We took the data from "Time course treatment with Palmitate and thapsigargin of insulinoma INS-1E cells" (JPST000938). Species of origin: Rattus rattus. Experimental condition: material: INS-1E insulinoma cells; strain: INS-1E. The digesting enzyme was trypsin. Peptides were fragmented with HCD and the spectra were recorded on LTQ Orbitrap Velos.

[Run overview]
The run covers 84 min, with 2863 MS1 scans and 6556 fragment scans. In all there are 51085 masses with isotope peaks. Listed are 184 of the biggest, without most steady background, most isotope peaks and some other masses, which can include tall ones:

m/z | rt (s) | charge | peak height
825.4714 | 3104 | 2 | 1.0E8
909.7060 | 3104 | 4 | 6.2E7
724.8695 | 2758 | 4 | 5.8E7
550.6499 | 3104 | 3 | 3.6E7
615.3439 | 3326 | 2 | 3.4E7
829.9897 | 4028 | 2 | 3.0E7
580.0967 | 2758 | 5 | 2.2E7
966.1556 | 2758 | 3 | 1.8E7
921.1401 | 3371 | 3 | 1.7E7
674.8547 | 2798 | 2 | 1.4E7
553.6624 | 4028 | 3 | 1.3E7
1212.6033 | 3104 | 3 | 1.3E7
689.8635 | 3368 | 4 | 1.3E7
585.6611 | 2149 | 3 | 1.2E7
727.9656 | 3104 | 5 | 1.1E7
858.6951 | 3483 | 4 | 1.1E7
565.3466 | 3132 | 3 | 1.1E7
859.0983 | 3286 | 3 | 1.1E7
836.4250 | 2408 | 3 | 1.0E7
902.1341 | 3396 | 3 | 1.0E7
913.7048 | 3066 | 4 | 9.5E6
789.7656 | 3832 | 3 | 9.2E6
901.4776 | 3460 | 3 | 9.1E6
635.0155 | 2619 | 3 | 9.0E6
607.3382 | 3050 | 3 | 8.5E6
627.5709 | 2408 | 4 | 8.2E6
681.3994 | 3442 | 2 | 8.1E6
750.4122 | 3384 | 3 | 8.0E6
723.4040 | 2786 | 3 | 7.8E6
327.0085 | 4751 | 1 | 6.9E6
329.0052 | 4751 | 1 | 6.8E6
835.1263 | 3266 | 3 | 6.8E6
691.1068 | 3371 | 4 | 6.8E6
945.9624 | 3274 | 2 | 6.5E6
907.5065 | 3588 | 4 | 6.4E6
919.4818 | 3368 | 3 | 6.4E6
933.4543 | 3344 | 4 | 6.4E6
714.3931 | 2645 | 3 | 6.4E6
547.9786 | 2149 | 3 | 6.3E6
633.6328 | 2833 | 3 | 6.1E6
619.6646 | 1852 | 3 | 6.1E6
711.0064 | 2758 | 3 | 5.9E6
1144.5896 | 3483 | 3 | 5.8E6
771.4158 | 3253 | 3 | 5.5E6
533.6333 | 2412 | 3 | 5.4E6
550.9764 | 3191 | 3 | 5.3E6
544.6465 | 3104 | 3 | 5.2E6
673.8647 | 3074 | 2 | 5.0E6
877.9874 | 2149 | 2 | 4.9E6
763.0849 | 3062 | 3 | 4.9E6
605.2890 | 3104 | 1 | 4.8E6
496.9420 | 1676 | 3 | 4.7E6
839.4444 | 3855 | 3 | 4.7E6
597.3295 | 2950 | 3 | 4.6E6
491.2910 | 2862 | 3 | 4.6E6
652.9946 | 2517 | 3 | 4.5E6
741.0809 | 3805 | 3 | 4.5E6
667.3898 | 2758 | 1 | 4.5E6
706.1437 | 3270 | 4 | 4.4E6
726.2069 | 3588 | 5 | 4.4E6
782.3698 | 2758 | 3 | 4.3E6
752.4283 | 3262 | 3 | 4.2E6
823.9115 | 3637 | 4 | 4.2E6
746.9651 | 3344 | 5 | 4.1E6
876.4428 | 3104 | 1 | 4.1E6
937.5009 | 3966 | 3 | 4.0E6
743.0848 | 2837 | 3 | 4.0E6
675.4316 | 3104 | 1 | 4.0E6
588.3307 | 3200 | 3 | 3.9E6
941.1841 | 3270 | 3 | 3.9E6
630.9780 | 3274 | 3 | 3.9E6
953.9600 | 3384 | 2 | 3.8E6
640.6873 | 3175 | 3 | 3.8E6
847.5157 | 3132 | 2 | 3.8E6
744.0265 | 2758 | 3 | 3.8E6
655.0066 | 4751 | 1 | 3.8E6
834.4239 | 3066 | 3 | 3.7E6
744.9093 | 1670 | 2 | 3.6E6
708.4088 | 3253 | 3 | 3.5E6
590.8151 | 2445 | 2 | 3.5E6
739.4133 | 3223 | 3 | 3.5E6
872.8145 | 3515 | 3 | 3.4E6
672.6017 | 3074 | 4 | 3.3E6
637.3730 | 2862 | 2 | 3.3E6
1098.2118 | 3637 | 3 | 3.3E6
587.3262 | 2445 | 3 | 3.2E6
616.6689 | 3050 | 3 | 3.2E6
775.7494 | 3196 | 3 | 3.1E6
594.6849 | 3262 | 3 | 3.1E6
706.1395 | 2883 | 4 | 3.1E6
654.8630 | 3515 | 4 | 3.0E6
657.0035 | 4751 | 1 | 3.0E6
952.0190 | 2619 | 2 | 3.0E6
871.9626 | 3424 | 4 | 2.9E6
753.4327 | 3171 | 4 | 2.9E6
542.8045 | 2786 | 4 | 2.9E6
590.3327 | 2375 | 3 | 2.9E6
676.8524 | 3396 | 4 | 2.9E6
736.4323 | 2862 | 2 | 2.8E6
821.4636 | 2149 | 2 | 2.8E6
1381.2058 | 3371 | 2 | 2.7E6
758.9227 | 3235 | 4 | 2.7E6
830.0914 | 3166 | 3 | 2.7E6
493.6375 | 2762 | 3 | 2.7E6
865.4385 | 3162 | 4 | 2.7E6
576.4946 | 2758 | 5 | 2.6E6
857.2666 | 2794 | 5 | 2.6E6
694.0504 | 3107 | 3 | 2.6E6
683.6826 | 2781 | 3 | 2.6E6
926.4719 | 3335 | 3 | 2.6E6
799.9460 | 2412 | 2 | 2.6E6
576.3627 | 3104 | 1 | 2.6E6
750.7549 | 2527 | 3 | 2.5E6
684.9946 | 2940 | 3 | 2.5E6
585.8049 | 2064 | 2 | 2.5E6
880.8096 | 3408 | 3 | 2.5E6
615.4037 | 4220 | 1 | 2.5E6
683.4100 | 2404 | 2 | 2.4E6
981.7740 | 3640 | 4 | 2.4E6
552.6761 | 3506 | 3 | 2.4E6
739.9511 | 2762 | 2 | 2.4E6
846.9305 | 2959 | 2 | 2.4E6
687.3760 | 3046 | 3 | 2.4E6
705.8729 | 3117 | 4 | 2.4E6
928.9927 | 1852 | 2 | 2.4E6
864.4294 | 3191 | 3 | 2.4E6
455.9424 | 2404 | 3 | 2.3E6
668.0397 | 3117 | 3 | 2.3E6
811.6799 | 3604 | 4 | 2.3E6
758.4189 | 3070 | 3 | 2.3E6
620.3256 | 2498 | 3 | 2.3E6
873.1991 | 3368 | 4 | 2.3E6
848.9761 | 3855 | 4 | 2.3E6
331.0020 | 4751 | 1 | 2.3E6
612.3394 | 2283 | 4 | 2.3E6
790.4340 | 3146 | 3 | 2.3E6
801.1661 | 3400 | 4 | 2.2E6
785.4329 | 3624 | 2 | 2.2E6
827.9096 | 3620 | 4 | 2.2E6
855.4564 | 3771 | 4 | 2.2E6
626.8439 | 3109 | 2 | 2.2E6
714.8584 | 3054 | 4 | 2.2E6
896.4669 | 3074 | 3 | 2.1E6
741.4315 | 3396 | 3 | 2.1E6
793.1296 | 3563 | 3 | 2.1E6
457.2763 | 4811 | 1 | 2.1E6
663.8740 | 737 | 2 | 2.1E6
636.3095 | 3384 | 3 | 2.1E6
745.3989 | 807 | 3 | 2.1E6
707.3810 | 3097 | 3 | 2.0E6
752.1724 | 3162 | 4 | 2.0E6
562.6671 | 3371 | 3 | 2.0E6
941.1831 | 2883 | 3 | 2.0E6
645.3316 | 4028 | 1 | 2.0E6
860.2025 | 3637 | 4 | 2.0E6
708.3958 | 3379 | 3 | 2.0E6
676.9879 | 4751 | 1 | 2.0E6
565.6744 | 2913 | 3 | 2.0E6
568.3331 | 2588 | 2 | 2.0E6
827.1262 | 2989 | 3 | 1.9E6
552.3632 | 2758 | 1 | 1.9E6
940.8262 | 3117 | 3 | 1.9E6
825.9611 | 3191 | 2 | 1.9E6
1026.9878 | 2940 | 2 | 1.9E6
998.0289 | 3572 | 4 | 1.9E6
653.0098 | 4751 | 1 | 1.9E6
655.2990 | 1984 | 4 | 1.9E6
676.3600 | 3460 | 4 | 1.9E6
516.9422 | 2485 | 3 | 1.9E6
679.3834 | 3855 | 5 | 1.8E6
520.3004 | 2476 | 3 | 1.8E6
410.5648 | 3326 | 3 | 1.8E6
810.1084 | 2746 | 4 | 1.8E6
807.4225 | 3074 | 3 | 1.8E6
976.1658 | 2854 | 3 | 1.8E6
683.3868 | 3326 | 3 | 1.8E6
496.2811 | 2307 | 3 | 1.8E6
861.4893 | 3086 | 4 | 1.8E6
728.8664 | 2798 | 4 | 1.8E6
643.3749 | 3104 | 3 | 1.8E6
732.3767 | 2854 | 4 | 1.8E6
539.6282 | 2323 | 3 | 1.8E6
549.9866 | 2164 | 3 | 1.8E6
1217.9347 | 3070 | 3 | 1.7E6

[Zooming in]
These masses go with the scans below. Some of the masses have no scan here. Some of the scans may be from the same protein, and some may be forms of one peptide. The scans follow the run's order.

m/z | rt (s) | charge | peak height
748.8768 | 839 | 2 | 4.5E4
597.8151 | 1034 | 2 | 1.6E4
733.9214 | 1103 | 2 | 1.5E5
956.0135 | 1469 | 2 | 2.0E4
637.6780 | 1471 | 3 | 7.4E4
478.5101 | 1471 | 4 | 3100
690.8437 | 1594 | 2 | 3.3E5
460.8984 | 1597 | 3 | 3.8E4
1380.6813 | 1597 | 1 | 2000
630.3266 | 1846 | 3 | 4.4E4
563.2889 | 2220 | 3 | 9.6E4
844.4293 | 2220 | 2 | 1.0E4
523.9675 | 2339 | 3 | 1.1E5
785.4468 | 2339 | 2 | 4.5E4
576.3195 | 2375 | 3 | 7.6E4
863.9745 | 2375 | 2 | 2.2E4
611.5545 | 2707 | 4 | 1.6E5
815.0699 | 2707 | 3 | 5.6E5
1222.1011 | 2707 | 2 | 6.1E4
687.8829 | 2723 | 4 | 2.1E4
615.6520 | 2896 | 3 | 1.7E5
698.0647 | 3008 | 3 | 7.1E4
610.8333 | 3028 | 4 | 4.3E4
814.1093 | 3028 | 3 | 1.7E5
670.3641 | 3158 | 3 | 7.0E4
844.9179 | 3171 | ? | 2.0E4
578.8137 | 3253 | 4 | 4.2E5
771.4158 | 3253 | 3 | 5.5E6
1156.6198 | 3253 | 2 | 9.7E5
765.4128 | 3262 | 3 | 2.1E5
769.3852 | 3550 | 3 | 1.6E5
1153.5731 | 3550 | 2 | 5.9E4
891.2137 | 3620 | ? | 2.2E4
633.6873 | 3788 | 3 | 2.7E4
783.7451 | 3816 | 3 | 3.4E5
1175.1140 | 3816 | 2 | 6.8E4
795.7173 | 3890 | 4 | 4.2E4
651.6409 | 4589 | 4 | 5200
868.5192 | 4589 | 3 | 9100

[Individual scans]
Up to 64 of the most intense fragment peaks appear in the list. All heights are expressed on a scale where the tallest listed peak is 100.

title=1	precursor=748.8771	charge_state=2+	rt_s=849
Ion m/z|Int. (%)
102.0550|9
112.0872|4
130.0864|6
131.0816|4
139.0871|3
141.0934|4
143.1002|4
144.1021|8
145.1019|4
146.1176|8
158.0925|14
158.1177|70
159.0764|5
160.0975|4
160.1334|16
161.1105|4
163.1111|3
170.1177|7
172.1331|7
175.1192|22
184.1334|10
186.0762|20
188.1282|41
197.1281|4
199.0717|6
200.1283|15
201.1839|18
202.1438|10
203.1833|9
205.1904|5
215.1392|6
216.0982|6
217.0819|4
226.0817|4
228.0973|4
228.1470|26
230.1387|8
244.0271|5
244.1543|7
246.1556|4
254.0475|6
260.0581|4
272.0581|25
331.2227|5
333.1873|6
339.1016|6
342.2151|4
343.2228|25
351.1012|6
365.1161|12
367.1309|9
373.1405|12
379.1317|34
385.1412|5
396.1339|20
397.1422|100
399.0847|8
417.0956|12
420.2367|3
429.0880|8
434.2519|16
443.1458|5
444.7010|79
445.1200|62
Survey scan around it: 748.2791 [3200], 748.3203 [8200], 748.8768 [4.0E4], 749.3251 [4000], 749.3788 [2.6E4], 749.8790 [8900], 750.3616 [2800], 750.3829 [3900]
Peak annotations: 102.0550 Imm-E | 112.0872 Imm-R-NH3 | 158.0925 y1-NH3+ | 175.1192 y1+ | 228.1470 y2-H2O+ | 246.1556 y2+ | 333.1873 y3+ | 434.2519 b1+
Top hit: [iTRAQ8plex]-EIENTGSESAR (confidence 90%)
From: A-kinase anchor protein 13 (Akap13, F1M3G7, Rattus norvegicus)

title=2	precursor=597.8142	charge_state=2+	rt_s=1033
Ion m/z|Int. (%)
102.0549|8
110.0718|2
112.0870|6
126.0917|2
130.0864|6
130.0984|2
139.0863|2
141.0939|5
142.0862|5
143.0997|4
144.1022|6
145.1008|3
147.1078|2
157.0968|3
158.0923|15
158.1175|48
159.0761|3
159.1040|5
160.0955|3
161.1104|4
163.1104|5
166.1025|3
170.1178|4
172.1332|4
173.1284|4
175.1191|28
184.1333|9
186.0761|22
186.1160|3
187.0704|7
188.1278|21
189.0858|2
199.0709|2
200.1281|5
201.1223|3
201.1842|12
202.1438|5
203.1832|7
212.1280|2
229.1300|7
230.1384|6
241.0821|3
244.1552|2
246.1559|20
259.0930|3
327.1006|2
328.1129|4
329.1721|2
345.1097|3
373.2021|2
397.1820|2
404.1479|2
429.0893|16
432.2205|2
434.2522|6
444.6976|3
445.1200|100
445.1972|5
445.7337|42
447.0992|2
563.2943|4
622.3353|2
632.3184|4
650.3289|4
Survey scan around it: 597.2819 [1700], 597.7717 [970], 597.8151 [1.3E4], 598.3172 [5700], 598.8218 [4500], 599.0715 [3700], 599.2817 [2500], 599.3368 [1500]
Peak annotations: 102.0549 Imm-E | 112.0870 Imm-R-NH3 | 158.0923 y1-NH3+ | 175.1191 y1+ | 229.1300 y2-NH3+ | 246.1559 y2+ | 432.2205 y4+ | 434.2522 b1+ | 563.2943 b2+ | 622.3353 a3+ | 650.3289 b3+
Top hit: [iTRAQ8plex]-EESLGEAR (confidence 99%)
From: Spectrin beta chain, non-erythrocytic 2 (Sptbn2, Q9QWN8, Rattus norvegicus)

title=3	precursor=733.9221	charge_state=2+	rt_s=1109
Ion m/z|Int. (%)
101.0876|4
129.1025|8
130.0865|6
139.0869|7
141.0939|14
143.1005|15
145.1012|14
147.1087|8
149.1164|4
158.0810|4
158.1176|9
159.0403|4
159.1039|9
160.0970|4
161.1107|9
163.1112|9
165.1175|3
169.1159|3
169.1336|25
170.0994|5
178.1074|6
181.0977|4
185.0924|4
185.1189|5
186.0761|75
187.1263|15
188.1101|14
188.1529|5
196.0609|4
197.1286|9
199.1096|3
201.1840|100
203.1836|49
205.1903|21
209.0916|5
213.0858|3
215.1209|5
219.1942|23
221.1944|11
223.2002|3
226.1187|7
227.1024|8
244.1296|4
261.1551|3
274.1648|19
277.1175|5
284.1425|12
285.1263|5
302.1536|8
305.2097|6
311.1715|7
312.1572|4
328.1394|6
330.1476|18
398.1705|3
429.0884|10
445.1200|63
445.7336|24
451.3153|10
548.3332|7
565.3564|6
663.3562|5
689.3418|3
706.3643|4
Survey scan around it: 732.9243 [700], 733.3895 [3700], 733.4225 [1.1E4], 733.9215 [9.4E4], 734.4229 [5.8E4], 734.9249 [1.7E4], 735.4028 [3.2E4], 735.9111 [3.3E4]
Peak annotations: -
Top hit: no reliable match

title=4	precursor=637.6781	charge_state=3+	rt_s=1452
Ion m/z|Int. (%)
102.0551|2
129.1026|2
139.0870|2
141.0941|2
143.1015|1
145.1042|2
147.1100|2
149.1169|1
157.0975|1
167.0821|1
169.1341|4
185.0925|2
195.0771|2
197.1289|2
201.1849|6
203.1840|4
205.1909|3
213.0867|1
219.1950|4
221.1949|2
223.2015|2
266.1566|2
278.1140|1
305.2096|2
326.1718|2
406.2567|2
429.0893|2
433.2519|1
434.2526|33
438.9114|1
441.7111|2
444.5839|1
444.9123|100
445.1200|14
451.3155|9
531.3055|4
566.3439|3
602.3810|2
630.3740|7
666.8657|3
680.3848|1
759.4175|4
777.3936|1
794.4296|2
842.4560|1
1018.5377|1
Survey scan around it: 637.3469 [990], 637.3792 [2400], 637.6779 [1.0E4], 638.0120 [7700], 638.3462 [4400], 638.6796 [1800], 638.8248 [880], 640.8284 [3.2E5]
Peak annotations: 102.0551 Imm-E | 305.2096 intact tag | 326.1718 PVE internal | 406.2567 a1+ | 434.2526 b1+ | 451.3155 y1+ | 531.3055 b2+ | 566.3439 y2+ | 602.3810 a3+ | 630.3740 b3+ | 680.3848 y3+ | 759.4175 b4+ | 777.3936 y4-NH3+ | 794.4296 y4+ | 842.4560 b5-H2O+ | 1018.5377 b7+
Top hit: [iTRAQ8plex]-EPVETTGVNNDK[iTRAQ8plex] (confidence 99%)
From: Anamorsin (Ciapin1, Q5XID1, Rattus norvegicus)

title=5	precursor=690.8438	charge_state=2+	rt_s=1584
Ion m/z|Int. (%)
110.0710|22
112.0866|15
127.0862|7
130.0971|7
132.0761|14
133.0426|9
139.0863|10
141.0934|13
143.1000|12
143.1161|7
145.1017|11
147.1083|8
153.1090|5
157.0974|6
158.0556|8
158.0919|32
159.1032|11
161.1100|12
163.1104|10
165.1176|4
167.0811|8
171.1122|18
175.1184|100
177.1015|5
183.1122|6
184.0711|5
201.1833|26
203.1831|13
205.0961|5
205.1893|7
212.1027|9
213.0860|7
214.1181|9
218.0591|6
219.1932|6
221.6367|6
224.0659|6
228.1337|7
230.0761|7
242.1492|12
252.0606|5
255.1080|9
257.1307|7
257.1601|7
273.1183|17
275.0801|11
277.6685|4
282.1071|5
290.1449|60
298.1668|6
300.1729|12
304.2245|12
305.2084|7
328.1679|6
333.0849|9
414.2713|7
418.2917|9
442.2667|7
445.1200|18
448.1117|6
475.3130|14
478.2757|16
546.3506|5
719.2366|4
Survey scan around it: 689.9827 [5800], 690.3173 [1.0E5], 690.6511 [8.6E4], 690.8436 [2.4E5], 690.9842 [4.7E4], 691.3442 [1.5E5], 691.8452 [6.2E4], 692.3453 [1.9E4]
Peak annotations: 112.0866 Imm-R-NH3 | 133.0426 Imm-C(cam) | 158.0919 y1-NH3+ | 175.1184 y1+ | 228.1337 GAV internal | 273.1183 y2-NH3+ | 290.1449 y2+ | 305.2084 intact tag | 333.0849 C[Carbamidomethyl]GD internal | 418.2917 b1+ | 448.1117 C[Carbamidomethyl]GDD internal | 475.3130 b2+ | 546.3506 b3+ | 719.2366 y6-NH3+
Top hit: [iTRAQ8plex]-IGAVNC[Carbamidomethyl]GDDR (confidence 99%)
From: DnaJ homolog subfamily C member 10 (Dnajc10, Q498R3, Rattus norvegicus)

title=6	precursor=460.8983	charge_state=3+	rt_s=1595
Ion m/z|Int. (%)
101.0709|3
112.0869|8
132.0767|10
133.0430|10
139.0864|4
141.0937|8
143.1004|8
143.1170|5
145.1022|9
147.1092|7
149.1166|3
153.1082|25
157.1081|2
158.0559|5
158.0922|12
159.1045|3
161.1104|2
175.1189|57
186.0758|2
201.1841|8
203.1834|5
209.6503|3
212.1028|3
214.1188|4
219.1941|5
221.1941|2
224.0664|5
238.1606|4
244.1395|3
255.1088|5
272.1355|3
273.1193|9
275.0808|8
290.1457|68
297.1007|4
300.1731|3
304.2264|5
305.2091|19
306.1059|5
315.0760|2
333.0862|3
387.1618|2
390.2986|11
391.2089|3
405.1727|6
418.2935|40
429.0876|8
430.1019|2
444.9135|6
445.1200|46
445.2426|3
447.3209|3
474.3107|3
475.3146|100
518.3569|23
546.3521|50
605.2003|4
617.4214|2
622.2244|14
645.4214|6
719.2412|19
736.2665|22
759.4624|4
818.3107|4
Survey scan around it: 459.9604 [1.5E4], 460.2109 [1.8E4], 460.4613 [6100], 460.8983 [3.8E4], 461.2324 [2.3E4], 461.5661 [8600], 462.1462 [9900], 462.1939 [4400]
Same neutral mass as scan 5, in a different charge state and at about the same time. Shared peaks include that scan's b1+, b2+, b3+, y1+ and y2+.
Peak annotations: 112.0869 Imm-R-NH3 | 133.0430 Imm-C(cam) | 157.1081 y1-H2O+ | 158.0922 y1-NH3+ | 175.1189 y1+ | 214.1188 VN internal | 272.1355 y2-H2O+ | 273.1193 y2-NH3+ | 275.0808 NC[Carbamidomethyl] internal | 290.1457 y2+ | 305.2091 intact tag | 333.0862 C[Carbamidomethyl]GD internal | 387.1618 y3-H2O+ | 390.2986 a1+ | 405.1727 y3+ | 418.2935 b1+ | 447.3209 a2+ | 475.3146 b2+ | 518.3569 a3+ | 546.3521 b3+ | 605.2003 y5-NH3+ | 617.4214 a4+ | 622.2244 y5+ | 645.4214 b4+ | 719.2412 y6-NH3+ | 736.2665 y6+ | 759.4624 b5+ | 818.3107 y7-NH3+
Top hit: [iTRAQ8plex]-IGAVNC[Carbamidomethyl]GDDR (confidence 99%)
From: DnaJ homolog subfamily C member 10 (Dnajc10, Q498R3, Rattus norvegicus)

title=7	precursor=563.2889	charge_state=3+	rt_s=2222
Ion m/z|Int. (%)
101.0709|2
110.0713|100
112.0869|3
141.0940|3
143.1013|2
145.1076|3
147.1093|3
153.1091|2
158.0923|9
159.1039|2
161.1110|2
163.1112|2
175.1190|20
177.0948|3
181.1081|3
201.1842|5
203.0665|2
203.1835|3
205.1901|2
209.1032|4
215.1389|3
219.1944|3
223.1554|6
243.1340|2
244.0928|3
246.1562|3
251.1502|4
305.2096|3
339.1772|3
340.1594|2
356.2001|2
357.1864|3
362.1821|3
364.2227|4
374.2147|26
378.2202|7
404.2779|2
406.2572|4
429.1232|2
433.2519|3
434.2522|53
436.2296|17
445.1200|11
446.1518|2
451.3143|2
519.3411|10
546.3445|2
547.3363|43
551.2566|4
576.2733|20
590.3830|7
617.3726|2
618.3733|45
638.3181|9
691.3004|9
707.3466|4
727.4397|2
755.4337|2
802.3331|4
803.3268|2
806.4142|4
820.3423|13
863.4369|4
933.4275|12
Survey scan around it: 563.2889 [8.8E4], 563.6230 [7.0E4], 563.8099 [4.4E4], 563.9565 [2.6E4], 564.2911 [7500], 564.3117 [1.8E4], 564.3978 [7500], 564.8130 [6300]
Peak annotations: 101.0709 Imm-Q | 110.0713 Imm-H | 112.0869 Imm-R-NH3 | 158.0923 y1-NH3+ | 175.1190 y1+ | 181.1081 AH-CO internal | 203.0665 DS internal | 209.1032 AH internal | 215.1389 LE-CO internal | 223.1554 HL-CO internal | 243.1340 LE internal | 244.0928 DQ internal | 246.1562 y2+ | 251.1502 HL internal | 305.2096 intact tag | 356.2001 y3-H2O+ | 357.1864 y3-NH3+ | 374.2147 y3+ | 378.2202 b4++ | 406.2572 a1+ | 434.2522 b1+ | 446.1518 DSDQ internal | 519.3411 a2+ | 547.3363 b2+ | 576.2733 y5+ | 590.3830 a3+ | 618.3733 b3+ | 691.3004 y6+ | 727.4397 a4+ | 755.4337 b4+ | 802.3331 y7-H2O+ | 803.3268 y7-H2O+ isotope | 820.3423 y7+ | 933.4275 y8+
Top hit: [iTRAQ8plex]-ELAHLEDSDQAR (confidence 99%)
From: Disco-interacting protein 2 homolog A (Dip2a, F1LZ43, Rattus norvegicus)

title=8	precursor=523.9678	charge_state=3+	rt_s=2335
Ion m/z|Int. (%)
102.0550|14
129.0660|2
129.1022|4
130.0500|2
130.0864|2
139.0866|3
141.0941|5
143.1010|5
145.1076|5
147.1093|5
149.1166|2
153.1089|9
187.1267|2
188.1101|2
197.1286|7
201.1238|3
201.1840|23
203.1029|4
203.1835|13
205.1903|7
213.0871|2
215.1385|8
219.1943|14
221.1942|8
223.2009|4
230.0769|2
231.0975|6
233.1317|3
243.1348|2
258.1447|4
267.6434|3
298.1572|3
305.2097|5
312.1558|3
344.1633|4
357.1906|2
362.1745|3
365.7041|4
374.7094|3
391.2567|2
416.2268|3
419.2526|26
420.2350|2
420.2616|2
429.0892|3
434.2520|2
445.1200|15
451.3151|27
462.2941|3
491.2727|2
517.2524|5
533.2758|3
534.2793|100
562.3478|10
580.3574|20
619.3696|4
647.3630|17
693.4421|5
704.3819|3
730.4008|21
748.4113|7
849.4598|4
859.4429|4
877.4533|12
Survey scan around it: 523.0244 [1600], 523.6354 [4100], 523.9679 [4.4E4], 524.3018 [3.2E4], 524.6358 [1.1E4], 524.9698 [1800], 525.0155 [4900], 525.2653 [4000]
Peak annotations: 102.0550 Imm-E | 197.1286 LT-H2O internal | 203.1029 TE-CO internal | 213.0871 TE-H2O internal | 215.1385 LT internal | 231.0975 TE internal | 243.1348 EI internal | 305.2097 intact tag | 391.2567 a1+ | 419.2526 b1+ | 420.2616 b1+ isotope | 451.3151 y1+ | 517.2524 b2-NH3+ | 534.2793 b2+ | 562.3478 y2-H2O+ | 580.3574 y2+ | 619.3696 a3+ | 647.3630 b3+ | 693.4421 y3+ | 730.4008 b4-H2O+ | 748.4113 b4+ | 849.4598 a5+ | 859.4429 b5-H2O+ | 877.4533 b5+
Top hit: [iTRAQ8plex]-NDLTEIEK[iTRAQ8plex] (confidence 99%)
From: Proteasome activator complex subunit 4 (Psme4, A0A0G2KAX0, Rattus norvegicus)

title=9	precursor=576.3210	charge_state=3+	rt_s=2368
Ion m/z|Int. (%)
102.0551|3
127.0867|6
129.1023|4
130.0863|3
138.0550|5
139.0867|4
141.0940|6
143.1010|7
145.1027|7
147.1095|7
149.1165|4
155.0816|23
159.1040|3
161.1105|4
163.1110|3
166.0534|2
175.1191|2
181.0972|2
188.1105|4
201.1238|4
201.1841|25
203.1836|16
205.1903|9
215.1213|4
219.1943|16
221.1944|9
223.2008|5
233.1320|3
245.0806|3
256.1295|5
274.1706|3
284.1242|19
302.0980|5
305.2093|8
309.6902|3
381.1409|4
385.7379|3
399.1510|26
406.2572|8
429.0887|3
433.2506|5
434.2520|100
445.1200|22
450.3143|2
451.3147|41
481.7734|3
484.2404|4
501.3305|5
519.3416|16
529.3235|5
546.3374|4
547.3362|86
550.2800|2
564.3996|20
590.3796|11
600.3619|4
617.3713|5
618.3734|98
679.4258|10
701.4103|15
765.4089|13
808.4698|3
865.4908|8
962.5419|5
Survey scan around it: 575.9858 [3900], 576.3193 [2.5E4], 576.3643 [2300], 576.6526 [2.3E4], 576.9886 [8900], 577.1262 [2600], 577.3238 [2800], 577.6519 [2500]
Peak annotations: 102.0551 Imm-E | 127.0867 PG-CO internal | 155.0816 PG internal | 245.0806 ED internal | 284.1242 PGE internal | 302.0980 GED internal | 305.2093 intact tag | 399.1510 PGED internal | 406.2572 a1+ | 433.2506 y5++ | 434.2520 b1+ | 451.3147 y1+ | 481.7734 y6++ | 519.3416 a2+ | 529.3235 b2-H2O+ | 547.3362 b2+ | 564.3996 y2+ | 590.3796 a3+ | 600.3619 b3-H2O+ | 618.3734 b3+ | 679.4258 y3+ | 701.4103 b4-CH4SO+ | 765.4089 b4+ | 808.4698 y4+ | 865.4908 y5+ | 962.5419 y6+
Top hit: [iTRAQ8plex]-ELAM[Oxidation]PGEDLK[iTRAQ8plex] (confidence 99%)
From: Elongation factor Tu, mitochondrial (Tufm, P85834, Rattus norvegicus)

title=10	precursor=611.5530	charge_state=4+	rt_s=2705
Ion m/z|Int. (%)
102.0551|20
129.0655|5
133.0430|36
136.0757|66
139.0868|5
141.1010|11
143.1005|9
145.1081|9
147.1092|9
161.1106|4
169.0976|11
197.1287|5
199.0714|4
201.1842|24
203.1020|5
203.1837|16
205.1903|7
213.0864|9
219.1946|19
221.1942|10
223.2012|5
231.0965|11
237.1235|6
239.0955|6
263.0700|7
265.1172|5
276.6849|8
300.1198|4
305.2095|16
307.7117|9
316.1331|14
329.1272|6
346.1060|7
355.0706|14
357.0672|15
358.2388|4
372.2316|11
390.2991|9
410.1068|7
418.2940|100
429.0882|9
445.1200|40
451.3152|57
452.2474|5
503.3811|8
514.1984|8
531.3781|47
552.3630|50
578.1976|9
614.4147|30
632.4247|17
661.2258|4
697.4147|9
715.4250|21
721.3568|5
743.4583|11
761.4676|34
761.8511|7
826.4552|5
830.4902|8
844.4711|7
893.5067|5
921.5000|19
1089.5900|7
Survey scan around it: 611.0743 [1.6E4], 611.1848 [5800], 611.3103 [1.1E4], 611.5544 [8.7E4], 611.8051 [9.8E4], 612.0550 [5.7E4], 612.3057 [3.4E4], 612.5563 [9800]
Peak annotations: 102.0551 Imm-E | 133.0430 Imm-C(cam) | 136.0757 Imm-Y | 141.1010 PA-CO internal | 169.0976 PA internal | 203.1020 TE-CO internal | 213.0864 TE-H2O internal | 231.0965 TE internal | 237.1235 YT-CO internal | 263.0700 M[Oxidation]D internal | 265.1172 YT internal | 276.6849 y2++ | 305.2095 intact tag | 316.1331 PAM[Oxidation] internal | 329.1272 C[Carbamidomethyl]PA internal | 390.2991 a1+ | 410.1068 M[Oxidation]M[Oxidation]D internal | 418.2940 b1+ | 451.3152 y1+ | 503.3811 a2+ | 531.3781 b2+ | 552.3630 y2+ | 578.1976 PAM[Oxidation]M[Oxidation]D internal | 614.4147 b3-H2O+ | 632.4247 b3+ | 697.4147 y3-H2O+ | 715.4250 y3+ | 743.4583 b4-H2O+ | 761.4676 b4+ | 761.8511 y10++ | 826.4552 y4-H2O+ | 844.4711 y4+ | 893.5067 a5+ | 921.5000 b5+ | 1089.5900 b7+
Top hit: [iTRAQ8plex]-LLTEC[Carbamidomethyl]PAM[Oxidation]M[Oxidation]DTEYTK[iTRAQ8plex] (confidence 99%)
From: Exportin-2 (Cse1l, A0ABK0L107, Rattus norvegicus)

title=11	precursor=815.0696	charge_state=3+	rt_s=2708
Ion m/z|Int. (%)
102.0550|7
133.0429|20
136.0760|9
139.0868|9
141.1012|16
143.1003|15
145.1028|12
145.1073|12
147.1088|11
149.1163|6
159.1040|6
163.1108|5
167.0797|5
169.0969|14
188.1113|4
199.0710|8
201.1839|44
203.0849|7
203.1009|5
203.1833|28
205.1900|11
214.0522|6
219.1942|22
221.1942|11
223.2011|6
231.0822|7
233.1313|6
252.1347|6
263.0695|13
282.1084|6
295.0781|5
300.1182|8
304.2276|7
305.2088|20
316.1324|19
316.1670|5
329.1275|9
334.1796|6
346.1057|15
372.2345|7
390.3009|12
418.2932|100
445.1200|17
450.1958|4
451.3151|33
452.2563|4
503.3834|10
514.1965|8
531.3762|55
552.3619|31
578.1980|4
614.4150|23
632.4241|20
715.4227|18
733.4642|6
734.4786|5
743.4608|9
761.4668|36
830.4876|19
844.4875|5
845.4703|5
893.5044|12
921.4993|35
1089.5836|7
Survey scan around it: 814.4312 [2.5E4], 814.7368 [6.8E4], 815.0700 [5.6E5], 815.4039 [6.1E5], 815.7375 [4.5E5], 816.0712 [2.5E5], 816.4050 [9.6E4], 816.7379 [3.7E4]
The same neutral mass as scan 10, in a different charge state and at about the same time. The peaks in common include that scan's b2+, b3+, b4+, b5+, b7+, y1+, y2+ and y3+.
Peak annotations: 102.0550 Imm-E | 133.0429 Imm-C(cam) | 136.0760 Imm-Y | 141.1012 PA-CO internal | 169.0969 PA internal | 263.0695 M[Oxidation]D internal | 295.0781 M[Oxidation]M[Oxidation] internal | 305.2088 intact tag | 316.1324 PAM[Oxidation] internal | 329.1275 C[Carbamidomethyl]PA internal | 390.3009 a1+ | 418.2932 b1+ | 451.3151 y1+ | 503.3834 a2+ | 531.3762 b2+ | 552.3619 y2+ | 578.1980 PAM[Oxidation]M[Oxidation]D internal | 614.4150 b3-H2O+ | 632.4241 b3+ | 715.4227 y3+ | 733.4642 a4+ | 734.4786 a4+ isotope | 743.4608 b4-H2O+ | 761.4668 b4+ | 893.5044 a5+ | 921.4993 b5+ | 1089.5836 b7+
Top hit: [iTRAQ8plex]-LLTEC[Carbamidomethyl]PAM[Oxidation]M[Oxidation]DTEYTK[iTRAQ8plex] (confidence 99%)
From: Exportin-2 (Cse1l, A0ABK0L107, Rattus norvegicus)

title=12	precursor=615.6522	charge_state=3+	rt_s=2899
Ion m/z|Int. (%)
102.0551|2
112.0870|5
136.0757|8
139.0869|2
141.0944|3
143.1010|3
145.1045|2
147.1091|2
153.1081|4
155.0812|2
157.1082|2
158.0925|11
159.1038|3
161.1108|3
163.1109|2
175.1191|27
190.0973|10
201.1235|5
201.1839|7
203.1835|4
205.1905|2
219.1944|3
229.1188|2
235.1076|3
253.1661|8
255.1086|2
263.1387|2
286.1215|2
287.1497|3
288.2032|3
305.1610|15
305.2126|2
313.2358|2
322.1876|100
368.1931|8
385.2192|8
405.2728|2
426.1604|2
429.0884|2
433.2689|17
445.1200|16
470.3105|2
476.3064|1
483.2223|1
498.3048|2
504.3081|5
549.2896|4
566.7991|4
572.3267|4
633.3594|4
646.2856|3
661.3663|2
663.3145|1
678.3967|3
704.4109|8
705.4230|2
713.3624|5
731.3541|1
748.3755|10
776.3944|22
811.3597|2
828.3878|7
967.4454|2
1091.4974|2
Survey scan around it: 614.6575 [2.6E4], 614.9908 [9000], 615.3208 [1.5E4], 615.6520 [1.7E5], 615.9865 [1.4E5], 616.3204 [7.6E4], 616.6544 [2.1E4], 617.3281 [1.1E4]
Peak annotations: 102.0551 Imm-E | 112.0870 Imm-R-NH3 | 136.0757 Imm-Y | 157.1082 y1-H2O+ | 158.0925 y1-NH3+ | 175.1191 y1+ | 201.1235 DI-CO internal | 229.1188 DI internal | 305.1610 y2-NH3+ | 305.2126 intact tag | 322.1876 y2+ | 385.2192 DIR internal | 405.2728 a1+ | 426.1604 YDF internal | 433.2689 b1+ | 498.3048 IRDI internal | 504.3081 b2+ | 549.2896 y8++ | 566.7991 b7++ | 713.3624 y5+ | 731.3541 b4-NH3+ | 748.3755 b4+ | 811.3597 y6-NH3+ | 828.3878 y6+
Top hit: [iTRAQ8plex]-QAEDIRDIYDFR (confidence 99%)
From: Calcium/calmodulin-dependent protein kinase type 1 (Camk1, Q63450, Rattus norvegicus)

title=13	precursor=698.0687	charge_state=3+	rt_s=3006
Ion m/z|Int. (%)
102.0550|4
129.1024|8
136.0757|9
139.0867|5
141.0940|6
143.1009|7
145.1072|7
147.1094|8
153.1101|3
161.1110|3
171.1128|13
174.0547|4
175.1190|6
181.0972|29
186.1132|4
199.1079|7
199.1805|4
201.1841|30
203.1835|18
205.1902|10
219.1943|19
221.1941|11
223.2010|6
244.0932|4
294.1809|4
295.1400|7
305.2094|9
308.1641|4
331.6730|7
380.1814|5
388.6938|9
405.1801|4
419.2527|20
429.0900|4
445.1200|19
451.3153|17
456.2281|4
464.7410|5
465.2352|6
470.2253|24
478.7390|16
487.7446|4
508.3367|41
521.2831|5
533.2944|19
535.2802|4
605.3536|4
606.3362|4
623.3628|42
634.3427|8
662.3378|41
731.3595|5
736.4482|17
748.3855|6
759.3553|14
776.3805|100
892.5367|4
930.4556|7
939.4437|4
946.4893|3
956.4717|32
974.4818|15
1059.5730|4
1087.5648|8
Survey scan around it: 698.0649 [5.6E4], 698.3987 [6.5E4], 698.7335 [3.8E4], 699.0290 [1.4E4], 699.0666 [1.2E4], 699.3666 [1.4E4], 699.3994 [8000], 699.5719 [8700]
Peak annotations: 102.0550 Imm-E | 171.1128 LG internal | 181.0972 PT-H2O internal | 199.1079 PT internal | 244.0932 NE internal | 305.2094 intact tag | 419.2527 b1+ | 451.3153 y1+ | 508.3367 y2+ | 533.2944 b2+ | 605.3536 y3-H2O+ | 606.3362 y3-NH3+ | 623.3628 y3+ | 634.3427 a3+ | 662.3378 b3+ | 736.4482 y4+ | 748.3855 a4+ | 759.3553 b4-NH3+ | 776.3805 b4+ | 892.5367 y6+ | 946.4893 a6+ | 956.4717 b6-H2O+ | 974.4818 b6+ | 1059.5730 a7+ | 1087.5648 b7+
Top hit: [iTRAQ8plex]-NNENPTLLGVLN[Deamidated]GK[iTRAQ8plex] (confidence 90%)
From: 1-acyl-sn-glycerol-3-phosphate acyltransferase delta (Agpat4, Q924S1, Rattus norvegicus)

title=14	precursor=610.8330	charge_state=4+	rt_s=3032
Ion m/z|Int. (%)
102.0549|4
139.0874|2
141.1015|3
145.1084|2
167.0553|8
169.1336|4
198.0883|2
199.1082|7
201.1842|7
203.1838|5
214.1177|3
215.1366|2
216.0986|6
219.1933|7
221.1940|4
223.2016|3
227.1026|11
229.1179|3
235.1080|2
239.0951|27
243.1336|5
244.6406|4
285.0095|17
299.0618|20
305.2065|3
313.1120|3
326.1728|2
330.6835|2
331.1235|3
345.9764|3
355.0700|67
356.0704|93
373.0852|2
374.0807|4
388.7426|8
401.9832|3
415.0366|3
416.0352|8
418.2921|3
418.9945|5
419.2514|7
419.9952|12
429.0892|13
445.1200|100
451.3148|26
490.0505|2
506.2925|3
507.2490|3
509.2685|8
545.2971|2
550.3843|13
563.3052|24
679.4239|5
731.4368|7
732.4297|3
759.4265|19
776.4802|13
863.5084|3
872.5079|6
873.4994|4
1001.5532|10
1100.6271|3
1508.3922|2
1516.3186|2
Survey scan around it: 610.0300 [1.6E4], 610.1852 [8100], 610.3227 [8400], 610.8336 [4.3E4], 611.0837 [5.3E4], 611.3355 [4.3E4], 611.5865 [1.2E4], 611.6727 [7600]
Peak annotations: 102.0549 Imm-E | 305.2065 intact tag | 313.1120 NTD-H2O internal | 326.1728 PEV internal | 331.1235 NTD internal | 388.7426 y4++ | 419.2514 b1+ | 451.3148 y1+ | 506.2925 b2+ | 545.2971 b3-H2O+ | 550.3843 y2+ | 563.3052 b3+ | 679.4239 y3+ | 731.4368 a5+ | 732.4297 a5+ isotope | 759.4265 b5+ | 776.4802 y4+ | 863.5084 y5+ | 872.5079 b6+ | 873.4994 b6+ isotope | 1001.5532 b7+ | 1100.6271 b8+
Top hit: [iTRAQ8plex]-NSGPVLEVNTDFSPEVK[iTRAQ8plex] (confidence 99%)
From: Serine/arginine repetitive matrix 2 (Srrm2, A0A8I6A2Y2, Rattus norvegicus)

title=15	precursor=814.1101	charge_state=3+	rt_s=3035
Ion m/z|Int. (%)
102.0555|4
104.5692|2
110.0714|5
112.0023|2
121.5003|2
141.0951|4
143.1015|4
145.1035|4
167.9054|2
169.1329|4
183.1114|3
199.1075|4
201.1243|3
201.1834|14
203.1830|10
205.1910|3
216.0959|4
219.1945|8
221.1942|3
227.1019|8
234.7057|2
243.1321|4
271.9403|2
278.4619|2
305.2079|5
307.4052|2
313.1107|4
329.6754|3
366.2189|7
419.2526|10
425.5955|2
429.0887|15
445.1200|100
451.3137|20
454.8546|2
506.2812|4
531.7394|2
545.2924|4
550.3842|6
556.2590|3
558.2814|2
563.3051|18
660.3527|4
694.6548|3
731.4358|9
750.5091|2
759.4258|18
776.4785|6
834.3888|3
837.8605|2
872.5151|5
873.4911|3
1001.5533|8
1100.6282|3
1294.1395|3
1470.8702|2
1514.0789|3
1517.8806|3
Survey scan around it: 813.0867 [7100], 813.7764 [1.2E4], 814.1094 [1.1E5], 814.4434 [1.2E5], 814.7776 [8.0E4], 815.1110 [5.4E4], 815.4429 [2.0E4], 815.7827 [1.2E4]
Same neutral mass as scan 14, at another charge and at about the same time. Recurring here: that scan's b3+, b5+, b6+, b7+, b8+, y1+, y2+ and y4+.
Peak annotations: 102.0555 Imm-E | 305.2079 intact tag | 419.2526 b1+ | 451.3137 y1+ | 506.2812 b2+ | 545.2924 b3-H2O+ | 550.3842 y2+ | 563.3051 b3+ | 660.3527 b4+ | 731.4358 a5+ | 759.4258 b5+ | 776.4785 y4+ | 872.5151 b6+ | 1001.5533 b7+ | 1100.6282 b8+
Top hit: [iTRAQ8plex]-NSGPVLEVNTDFSPEVK[iTRAQ8plex] (confidence 99%)
From: Serine/arginine repetitive matrix 2 (Srrm2, A0A8I6A2Y2, Rattus norvegicus)

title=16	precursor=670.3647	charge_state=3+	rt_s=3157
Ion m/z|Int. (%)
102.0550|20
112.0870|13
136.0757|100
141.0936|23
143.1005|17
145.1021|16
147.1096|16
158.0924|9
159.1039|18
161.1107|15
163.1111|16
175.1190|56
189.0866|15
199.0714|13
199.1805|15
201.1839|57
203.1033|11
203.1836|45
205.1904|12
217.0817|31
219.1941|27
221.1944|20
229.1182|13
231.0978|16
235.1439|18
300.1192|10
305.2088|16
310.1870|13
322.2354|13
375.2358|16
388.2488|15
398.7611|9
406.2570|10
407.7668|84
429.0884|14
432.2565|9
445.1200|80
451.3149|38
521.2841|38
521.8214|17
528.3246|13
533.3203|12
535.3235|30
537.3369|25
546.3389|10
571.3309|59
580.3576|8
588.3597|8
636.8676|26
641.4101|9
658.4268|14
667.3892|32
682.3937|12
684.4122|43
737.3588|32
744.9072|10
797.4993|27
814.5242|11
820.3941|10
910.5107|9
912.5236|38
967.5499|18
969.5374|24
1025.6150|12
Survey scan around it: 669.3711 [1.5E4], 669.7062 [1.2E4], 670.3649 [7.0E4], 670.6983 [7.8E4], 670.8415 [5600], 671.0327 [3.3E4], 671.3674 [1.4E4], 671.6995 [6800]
Peak annotations: 102.0550 Imm-E | 112.0870 Imm-R-NH3 | 158.0924 y1-NH3+ | 175.1190 y1+ | 305.2088 intact tag | 375.2358 y3+ | 398.7611 y7-H2O++ | 406.2570 b1+ | 407.7668 y7++ | 521.2841 b2+ | 521.8214 y9++ | 571.3309 y5-NH3+ | 588.3597 y5+ | 636.8676 y11++ | 684.4122 y6-NH3+ | 737.3588 b4+ | 744.9072 y13++ | 797.4993 y7-NH3+ | 814.5242 y7+ | 820.3941 b5-H2O+ | 912.5236 y8-NH3+ | 1025.6150 y9-NH3+
Top hit: [iTRAQ8plex]-TDTDTELDLIGRLSR (confidence 99%)
From: C-1-tetrahydrofolate synthase, cytoplasmic (Mthfd1, P27653, Rattus norvegicus)

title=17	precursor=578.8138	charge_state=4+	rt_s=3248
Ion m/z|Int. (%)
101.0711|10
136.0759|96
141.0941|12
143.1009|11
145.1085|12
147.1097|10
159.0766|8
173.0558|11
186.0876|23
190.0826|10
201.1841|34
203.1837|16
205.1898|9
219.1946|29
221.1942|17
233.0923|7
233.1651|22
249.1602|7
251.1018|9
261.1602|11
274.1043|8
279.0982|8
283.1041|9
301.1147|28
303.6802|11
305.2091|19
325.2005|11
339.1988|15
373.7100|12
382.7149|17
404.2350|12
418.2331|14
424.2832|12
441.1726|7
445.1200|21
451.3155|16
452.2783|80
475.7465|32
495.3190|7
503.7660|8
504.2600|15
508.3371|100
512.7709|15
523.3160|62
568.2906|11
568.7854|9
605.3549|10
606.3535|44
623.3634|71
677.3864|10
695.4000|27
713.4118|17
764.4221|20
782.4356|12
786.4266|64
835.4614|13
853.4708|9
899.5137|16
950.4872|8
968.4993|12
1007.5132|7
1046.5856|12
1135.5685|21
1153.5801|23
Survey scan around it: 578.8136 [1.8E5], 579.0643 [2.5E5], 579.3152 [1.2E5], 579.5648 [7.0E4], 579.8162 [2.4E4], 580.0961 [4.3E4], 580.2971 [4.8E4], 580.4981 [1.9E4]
Peak annotations: 101.0711 Imm-Q | 136.0759 Imm-Y | 159.0766 AS internal | 173.0558 DG internal | 186.0876 GQ internal | 233.1651 IF-CO internal | 251.1018 YD-CO internal | 261.1602 IF internal | 274.1043 SAD internal | 279.0982 YD internal | 301.1147 DGQ internal | 305.2091 intact tag | 424.2832 a1+ | 451.3155 y1+ | 452.2783 b1+ | 495.3190 a2+ | 508.3371 y2+ | 523.3160 b2+ | 605.3549 y3-H2O+ | 606.3535 b3-H2O+ | 623.3634 y3+ | 677.3864 b4-H2O+ | 695.4000 b4+ | 764.4221 b5-H2O+ | 782.4356 b5+ | 786.4266 y4+ | 835.4614 b6-H2O+ | 853.4708 b6+ | 899.5137 y5+ | 950.4872 b7-H2O+ | 968.4993 b7+ | 1007.5132 b8-H2O+ | 1046.5856 y6+ | 1135.5685 b9-H2O+ | 1153.5801 b9+
Top hit: [iTRAQ8plex]-FATASADGQIFIYDGK[iTRAQ8plex] (confidence 99%)
From: WD repeat-containing protein 1 (Wdr1, Q5RKI0, Rattus norvegicus)

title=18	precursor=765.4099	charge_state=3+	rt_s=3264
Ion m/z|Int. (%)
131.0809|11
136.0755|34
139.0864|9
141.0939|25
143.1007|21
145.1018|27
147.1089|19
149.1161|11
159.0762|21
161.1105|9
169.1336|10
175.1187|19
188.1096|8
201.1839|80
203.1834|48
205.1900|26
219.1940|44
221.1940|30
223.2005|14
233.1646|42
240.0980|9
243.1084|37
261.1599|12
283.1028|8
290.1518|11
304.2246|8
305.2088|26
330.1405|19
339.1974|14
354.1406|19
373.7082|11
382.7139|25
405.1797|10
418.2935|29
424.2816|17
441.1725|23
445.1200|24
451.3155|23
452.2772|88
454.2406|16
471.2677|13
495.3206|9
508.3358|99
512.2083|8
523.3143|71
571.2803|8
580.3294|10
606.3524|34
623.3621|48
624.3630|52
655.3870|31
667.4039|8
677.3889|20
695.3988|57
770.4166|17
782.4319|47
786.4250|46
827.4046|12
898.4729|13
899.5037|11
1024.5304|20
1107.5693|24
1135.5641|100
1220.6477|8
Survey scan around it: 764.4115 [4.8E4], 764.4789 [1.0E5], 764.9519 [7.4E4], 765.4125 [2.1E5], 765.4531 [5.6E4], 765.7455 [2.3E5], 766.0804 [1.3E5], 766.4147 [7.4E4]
Peak annotations: -
Top hit: no reliable match

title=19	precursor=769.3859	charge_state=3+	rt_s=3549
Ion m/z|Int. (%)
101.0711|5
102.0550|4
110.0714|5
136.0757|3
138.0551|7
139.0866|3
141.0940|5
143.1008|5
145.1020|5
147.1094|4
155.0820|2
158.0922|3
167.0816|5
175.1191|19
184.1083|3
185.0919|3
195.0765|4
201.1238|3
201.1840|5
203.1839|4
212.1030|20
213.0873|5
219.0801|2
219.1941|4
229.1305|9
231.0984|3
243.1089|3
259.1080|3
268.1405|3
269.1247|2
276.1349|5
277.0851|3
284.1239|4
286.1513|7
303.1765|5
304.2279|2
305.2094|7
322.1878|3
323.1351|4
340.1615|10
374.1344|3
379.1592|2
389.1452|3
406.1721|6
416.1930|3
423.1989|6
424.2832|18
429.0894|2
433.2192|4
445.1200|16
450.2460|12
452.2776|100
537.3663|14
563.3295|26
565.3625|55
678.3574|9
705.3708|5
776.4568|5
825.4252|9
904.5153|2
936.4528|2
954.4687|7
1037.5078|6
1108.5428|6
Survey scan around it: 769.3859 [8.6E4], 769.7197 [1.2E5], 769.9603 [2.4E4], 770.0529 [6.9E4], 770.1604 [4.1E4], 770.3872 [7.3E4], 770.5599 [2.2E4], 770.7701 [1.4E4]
Peak annotations: 101.0711 Imm-Q | 102.0550 Imm-E | 158.0922 y1-NH3+ | 175.1191 y1+ | 184.1083 PN-CO internal | 212.1030 PN internal | 213.0873 TE-H2O internal | 219.0801 AM[Oxidation] internal | 231.0984 TE internal | 243.1089 NQ internal | 276.1349 FQ internal | 277.0851 M[Oxidation]E internal | 286.1513 y2-NH3+ | 303.1765 y2+ | 305.2094 intact tag | 340.1615 PNQ internal | 424.2832 a1+ | 433.2192 y3-NH3+ | 450.2460 y3+ | 452.2776 b1+ | 537.3663 a2+ | 563.3295 y4+ | 565.3625 b2+ | 678.3574 y5+ | 776.4568 b4+ | 825.4252 y6+ | 904.5153 b5+ | 936.4528 y7-H2O+ | 954.4687 y7+ | 1037.5078 y8-CH4SO+ | 1108.5428 y9-CH4SO+
Top hit: [iTRAQ8plex]-FIPNQTEAM[Oxidation]EFDIFQR (confidence 99%)
From: Band 4.1-like protein 4B (Epb41l4b, B2RYE5, Rattus norvegicus)

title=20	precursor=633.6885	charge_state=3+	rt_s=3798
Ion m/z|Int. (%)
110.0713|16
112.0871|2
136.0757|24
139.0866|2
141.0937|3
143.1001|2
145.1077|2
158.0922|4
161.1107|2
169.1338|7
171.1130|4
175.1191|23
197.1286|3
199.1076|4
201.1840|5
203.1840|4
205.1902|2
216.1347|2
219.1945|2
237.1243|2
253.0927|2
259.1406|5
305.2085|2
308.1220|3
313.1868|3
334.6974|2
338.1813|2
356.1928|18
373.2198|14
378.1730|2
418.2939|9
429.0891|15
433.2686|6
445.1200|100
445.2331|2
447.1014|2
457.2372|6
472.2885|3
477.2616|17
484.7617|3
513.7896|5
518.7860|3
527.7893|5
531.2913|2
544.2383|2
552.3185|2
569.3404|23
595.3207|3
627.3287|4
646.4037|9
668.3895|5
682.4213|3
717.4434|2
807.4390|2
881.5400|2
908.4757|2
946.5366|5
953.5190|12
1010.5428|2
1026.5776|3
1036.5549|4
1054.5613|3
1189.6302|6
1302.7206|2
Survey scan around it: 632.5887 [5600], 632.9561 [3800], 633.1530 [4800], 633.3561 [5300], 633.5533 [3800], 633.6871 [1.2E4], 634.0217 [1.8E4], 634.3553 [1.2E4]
Peak annotations: -
Top hit: none found

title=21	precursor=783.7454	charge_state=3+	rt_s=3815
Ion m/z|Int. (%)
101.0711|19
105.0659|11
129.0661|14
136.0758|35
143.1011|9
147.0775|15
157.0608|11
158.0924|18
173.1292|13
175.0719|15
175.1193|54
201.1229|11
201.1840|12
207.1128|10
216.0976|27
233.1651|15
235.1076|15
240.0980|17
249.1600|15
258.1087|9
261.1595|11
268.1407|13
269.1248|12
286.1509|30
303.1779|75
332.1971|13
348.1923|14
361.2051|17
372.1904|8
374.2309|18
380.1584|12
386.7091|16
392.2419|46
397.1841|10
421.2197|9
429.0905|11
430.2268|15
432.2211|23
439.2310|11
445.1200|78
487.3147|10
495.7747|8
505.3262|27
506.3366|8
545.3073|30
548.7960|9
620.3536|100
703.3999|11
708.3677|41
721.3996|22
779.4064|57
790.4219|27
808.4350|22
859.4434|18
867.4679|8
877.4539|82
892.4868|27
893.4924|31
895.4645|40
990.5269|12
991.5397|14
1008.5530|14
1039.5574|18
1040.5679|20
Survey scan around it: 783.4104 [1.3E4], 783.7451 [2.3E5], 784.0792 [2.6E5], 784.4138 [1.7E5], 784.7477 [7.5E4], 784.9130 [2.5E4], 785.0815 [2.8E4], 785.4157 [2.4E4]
Peak annotations: 101.0711 Imm-Q | 136.0758 Imm-Y | 147.0775 SS-CO internal | 157.0608 SS-H2O internal | 158.0924 y1-NH3+ | 173.1292 SL-CO internal | 175.0719 SS internal | 175.1193 y1+ | 201.1229 SL internal | 207.1128 AY-CO internal | 216.0976 SQ internal | 233.1651 FL-CO internal | 235.1076 AY internal | 240.0980 EQ-H2O internal | 258.1087 EQ internal | 261.1595 FL internal | 286.1509 y2-NH3+ | 303.1779 y2+ | 332.1971 FLA internal | 348.1923 LAY internal | 392.2419 b1+ | 432.2211 y3+ | 487.3147 b2-H2O+ | 505.3262 b2+ | 506.3366 b2+ isotope | 545.3073 y4+ | 620.3536 b3+ | 703.3999 b4-H2O+ | 708.3677 y5+ | 721.3996 b4+ | 779.4064 y6+ | 790.4219 b5-H2O+ | 808.4350 b5+ | 867.4679 a6+ | 877.4539 b6-H2O+ | 892.4868 y7+ | 895.4645 b6+ | 1008.5530 b7+ | 1039.5574 y8+ | 1040.5679 y8+ isotope
Top hit: [iTRAQ8plex]-SLDTSSLSSQFLAYIEQR (confidence 99%)
From: Leucine rich repeats and calponin homology domain containing 3 (Lrch3, D3ZWD1, Rattus norvegicus)

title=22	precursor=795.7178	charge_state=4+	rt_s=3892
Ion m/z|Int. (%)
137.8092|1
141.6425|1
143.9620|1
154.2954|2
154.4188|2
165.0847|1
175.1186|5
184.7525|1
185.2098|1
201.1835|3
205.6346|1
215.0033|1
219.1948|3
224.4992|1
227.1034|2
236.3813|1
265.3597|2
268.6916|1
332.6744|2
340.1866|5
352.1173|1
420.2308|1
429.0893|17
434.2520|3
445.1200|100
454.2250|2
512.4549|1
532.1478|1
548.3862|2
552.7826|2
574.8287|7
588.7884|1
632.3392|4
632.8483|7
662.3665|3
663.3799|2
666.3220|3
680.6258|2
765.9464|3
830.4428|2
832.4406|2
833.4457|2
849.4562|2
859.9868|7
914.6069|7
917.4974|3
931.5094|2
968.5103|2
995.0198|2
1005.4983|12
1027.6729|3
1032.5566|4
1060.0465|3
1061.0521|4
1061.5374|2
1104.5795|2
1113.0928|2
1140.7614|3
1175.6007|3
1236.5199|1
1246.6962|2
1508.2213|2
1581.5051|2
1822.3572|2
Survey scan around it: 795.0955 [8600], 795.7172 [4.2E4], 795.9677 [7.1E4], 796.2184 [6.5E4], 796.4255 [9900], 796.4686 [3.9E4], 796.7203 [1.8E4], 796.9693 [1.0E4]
Peak annotations: 434.2520 b1+ | 548.3862 y2+ | 662.3665 b3+ | 663.3799 b3+ isotope | 914.6069 y5+ | 1005.4983 b6+ | 1027.6729 y6+ | 1104.5795 b7+ | 1140.7614 y7+ | 1175.6007 b8+
Top hit: [iTRAQ8plex]-EIDIDDVAAINPELVQLLPLRPK[iTRAQ8plex] (confidence 90%)
From: Kinesin-like protein (Kif2c, D3ZQG8, Rattus norvegicus)

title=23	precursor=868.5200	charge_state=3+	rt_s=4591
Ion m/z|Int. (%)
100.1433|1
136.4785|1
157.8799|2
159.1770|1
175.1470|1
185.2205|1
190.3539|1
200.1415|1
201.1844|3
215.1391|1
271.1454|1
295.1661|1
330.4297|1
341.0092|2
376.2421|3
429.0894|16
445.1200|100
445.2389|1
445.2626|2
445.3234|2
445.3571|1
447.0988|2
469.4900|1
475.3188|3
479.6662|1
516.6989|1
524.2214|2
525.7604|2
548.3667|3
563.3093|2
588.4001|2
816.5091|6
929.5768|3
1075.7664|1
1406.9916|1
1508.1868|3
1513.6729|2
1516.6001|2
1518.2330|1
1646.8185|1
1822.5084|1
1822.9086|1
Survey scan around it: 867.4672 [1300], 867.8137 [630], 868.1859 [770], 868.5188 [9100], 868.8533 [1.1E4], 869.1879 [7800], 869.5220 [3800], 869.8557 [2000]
Peak annotations: 376.2421 b1+ | 475.3188 b2+ | 548.3667 y2+ | 588.4001 b3+ | 816.5091 b5+ | 929.5768 b6+
Top hit: [iTRAQ8plex]-AVILDLLQEALTEAGLTPK[iTRAQ8plex] (confidence 90%)
From: tRNA N6-adenosine threonylcarbamoyltransferase (Osgep, Q9WVS2, Rattus norvegicus)

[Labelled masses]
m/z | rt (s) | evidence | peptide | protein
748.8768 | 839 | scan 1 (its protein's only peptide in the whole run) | [iTRAQ8plex]-EIENTGSESAR | Akap13 (rests on one peptide)
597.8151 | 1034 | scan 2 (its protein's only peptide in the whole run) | [iTRAQ8plex]-EESLGEAR | Sptbn2 (rests on one peptide)
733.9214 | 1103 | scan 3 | unassigned | -
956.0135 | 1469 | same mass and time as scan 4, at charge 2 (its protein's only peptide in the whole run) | [iTRAQ8plex]-EPVETTGVNNDK[iTRAQ8plex] | Ciapin1 (rests on one peptide)
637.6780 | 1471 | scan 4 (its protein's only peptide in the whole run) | [iTRAQ8plex]-EPVETTGVNNDK[iTRAQ8plex] | Ciapin1 (rests on one peptide)
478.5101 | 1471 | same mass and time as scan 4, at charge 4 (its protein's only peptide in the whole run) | [iTRAQ8plex]-EPVETTGVNNDK[iTRAQ8plex] | Ciapin1 (rests on one peptide)
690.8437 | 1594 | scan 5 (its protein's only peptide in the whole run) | [iTRAQ8plex]-IGAVNC[Carbamidomethyl]GDDR | Dnajc10 (rests on one peptide)
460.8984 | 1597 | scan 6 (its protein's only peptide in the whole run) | [iTRAQ8plex]-IGAVNC[Carbamidomethyl]GDDR | Dnajc10 (rests on one peptide)
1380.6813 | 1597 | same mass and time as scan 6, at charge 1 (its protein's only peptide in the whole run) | [iTRAQ8plex]-IGAVNC[Carbamidomethyl]GDDR | Dnajc10 (rests on one peptide)
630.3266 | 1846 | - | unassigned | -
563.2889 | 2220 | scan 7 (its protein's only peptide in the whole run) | [iTRAQ8plex]-ELAHLEDSDQAR | Dip2a (rests on one peptide)
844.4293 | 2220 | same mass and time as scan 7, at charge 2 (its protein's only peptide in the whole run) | [iTRAQ8plex]-ELAHLEDSDQAR | Dip2a (rests on one peptide)
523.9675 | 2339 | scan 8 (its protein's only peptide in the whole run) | [iTRAQ8plex]-NDLTEIEK[iTRAQ8plex] | Psme4 (rests on one peptide)
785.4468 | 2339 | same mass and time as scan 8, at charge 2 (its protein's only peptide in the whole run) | [iTRAQ8plex]-NDLTEIEK[iTRAQ8plex] | Psme4 (rests on one peptide)
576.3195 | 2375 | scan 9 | [iTRAQ8plex]-ELAM[Oxidation]PGEDLK[iTRAQ8plex] | Tufm
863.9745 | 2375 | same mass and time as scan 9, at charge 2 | [iTRAQ8plex]-ELAM[Oxidation]PGEDLK[iTRAQ8plex] | Tufm
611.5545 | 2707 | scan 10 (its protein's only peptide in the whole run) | [iTRAQ8plex]-LLTEC[Carbamidomethyl]PAM[Oxidation]M[Oxidation]DTEYTK[iTRAQ8plex] | Cse1l (rests on one peptide)
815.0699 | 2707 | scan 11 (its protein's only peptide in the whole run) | [iTRAQ8plex]-LLTEC[Carbamidomethyl]PAM[Oxidation]M[Oxidation]DTEYTK[iTRAQ8plex] | Cse1l (rests on one peptide)
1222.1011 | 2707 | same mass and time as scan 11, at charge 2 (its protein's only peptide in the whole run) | [iTRAQ8plex]-LLTEC[Carbamidomethyl]PAM[Oxidation]M[Oxidation]DTEYTK[iTRAQ8plex] | Cse1l (rests on one peptide)
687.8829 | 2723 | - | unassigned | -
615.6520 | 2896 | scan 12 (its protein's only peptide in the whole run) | [iTRAQ8plex]-QAEDIRDIYDFR | Camk1 (rests on one peptide)
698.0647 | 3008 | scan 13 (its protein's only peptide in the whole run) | [iTRAQ8plex]-NNENPTLLGVLN[Deamidated]GK[iTRAQ8plex] | Agpat4 (rests on one peptide)
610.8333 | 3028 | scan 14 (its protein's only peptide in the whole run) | [iTRAQ8plex]-NSGPVLEVNTDFSPEVK[iTRAQ8plex] | Srrm2 (rests on one peptide)
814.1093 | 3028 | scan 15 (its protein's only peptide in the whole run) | [iTRAQ8plex]-NSGPVLEVNTDFSPEVK[iTRAQ8plex] | Srrm2 (rests on one peptide)
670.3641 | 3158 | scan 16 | [iTRAQ8plex]-TDTDTELDLIGRLSR | Mthfd1
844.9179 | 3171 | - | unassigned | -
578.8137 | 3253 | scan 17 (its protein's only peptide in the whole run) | [iTRAQ8plex]-FATASADGQIFIYDGK[iTRAQ8plex] | Wdr1 (rests on one peptide)
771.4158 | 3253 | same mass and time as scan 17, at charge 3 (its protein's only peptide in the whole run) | [iTRAQ8plex]-FATASADGQIFIYDGK[iTRAQ8plex] | Wdr1 (rests on one peptide)
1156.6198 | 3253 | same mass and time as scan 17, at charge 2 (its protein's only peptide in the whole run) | [iTRAQ8plex]-FATASADGQIFIYDGK[iTRAQ8plex] | Wdr1 (rests on one peptide)
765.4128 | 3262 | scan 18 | unassigned | -
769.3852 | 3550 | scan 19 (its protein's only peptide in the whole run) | [iTRAQ8plex]-FIPNQTEAM[Oxidation]EFDIFQR | Epb41l4b (rests on one peptide)
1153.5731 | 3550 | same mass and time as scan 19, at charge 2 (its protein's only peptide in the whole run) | [iTRAQ8plex]-FIPNQTEAM[Oxidation]EFDIFQR | Epb41l4b (rests on one peptide)
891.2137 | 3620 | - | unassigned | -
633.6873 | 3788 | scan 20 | unassigned | -
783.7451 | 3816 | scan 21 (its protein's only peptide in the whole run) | [iTRAQ8plex]-SLDTSSLSSQFLAYIEQR | Lrch3 (rests on one peptide)
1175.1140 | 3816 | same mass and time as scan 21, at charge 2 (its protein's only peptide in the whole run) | [iTRAQ8plex]-SLDTSSLSSQFLAYIEQR | Lrch3 (rests on one peptide)
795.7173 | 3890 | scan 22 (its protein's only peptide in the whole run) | [iTRAQ8plex]-EIDIDDVAAINPELVQLLPLRPK[iTRAQ8plex] | Kif2c (rests on one peptide)
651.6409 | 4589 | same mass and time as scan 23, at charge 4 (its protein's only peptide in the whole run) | [iTRAQ8plex]-AVILDLLQEALTEAGLTPK[iTRAQ8plex] | Osgep (rests on one peptide)
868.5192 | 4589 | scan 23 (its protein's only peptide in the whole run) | [iTRAQ8plex]-AVILDLLQEALTEAGLTPK[iTRAQ8plex] | Osgep (rests on one peptide)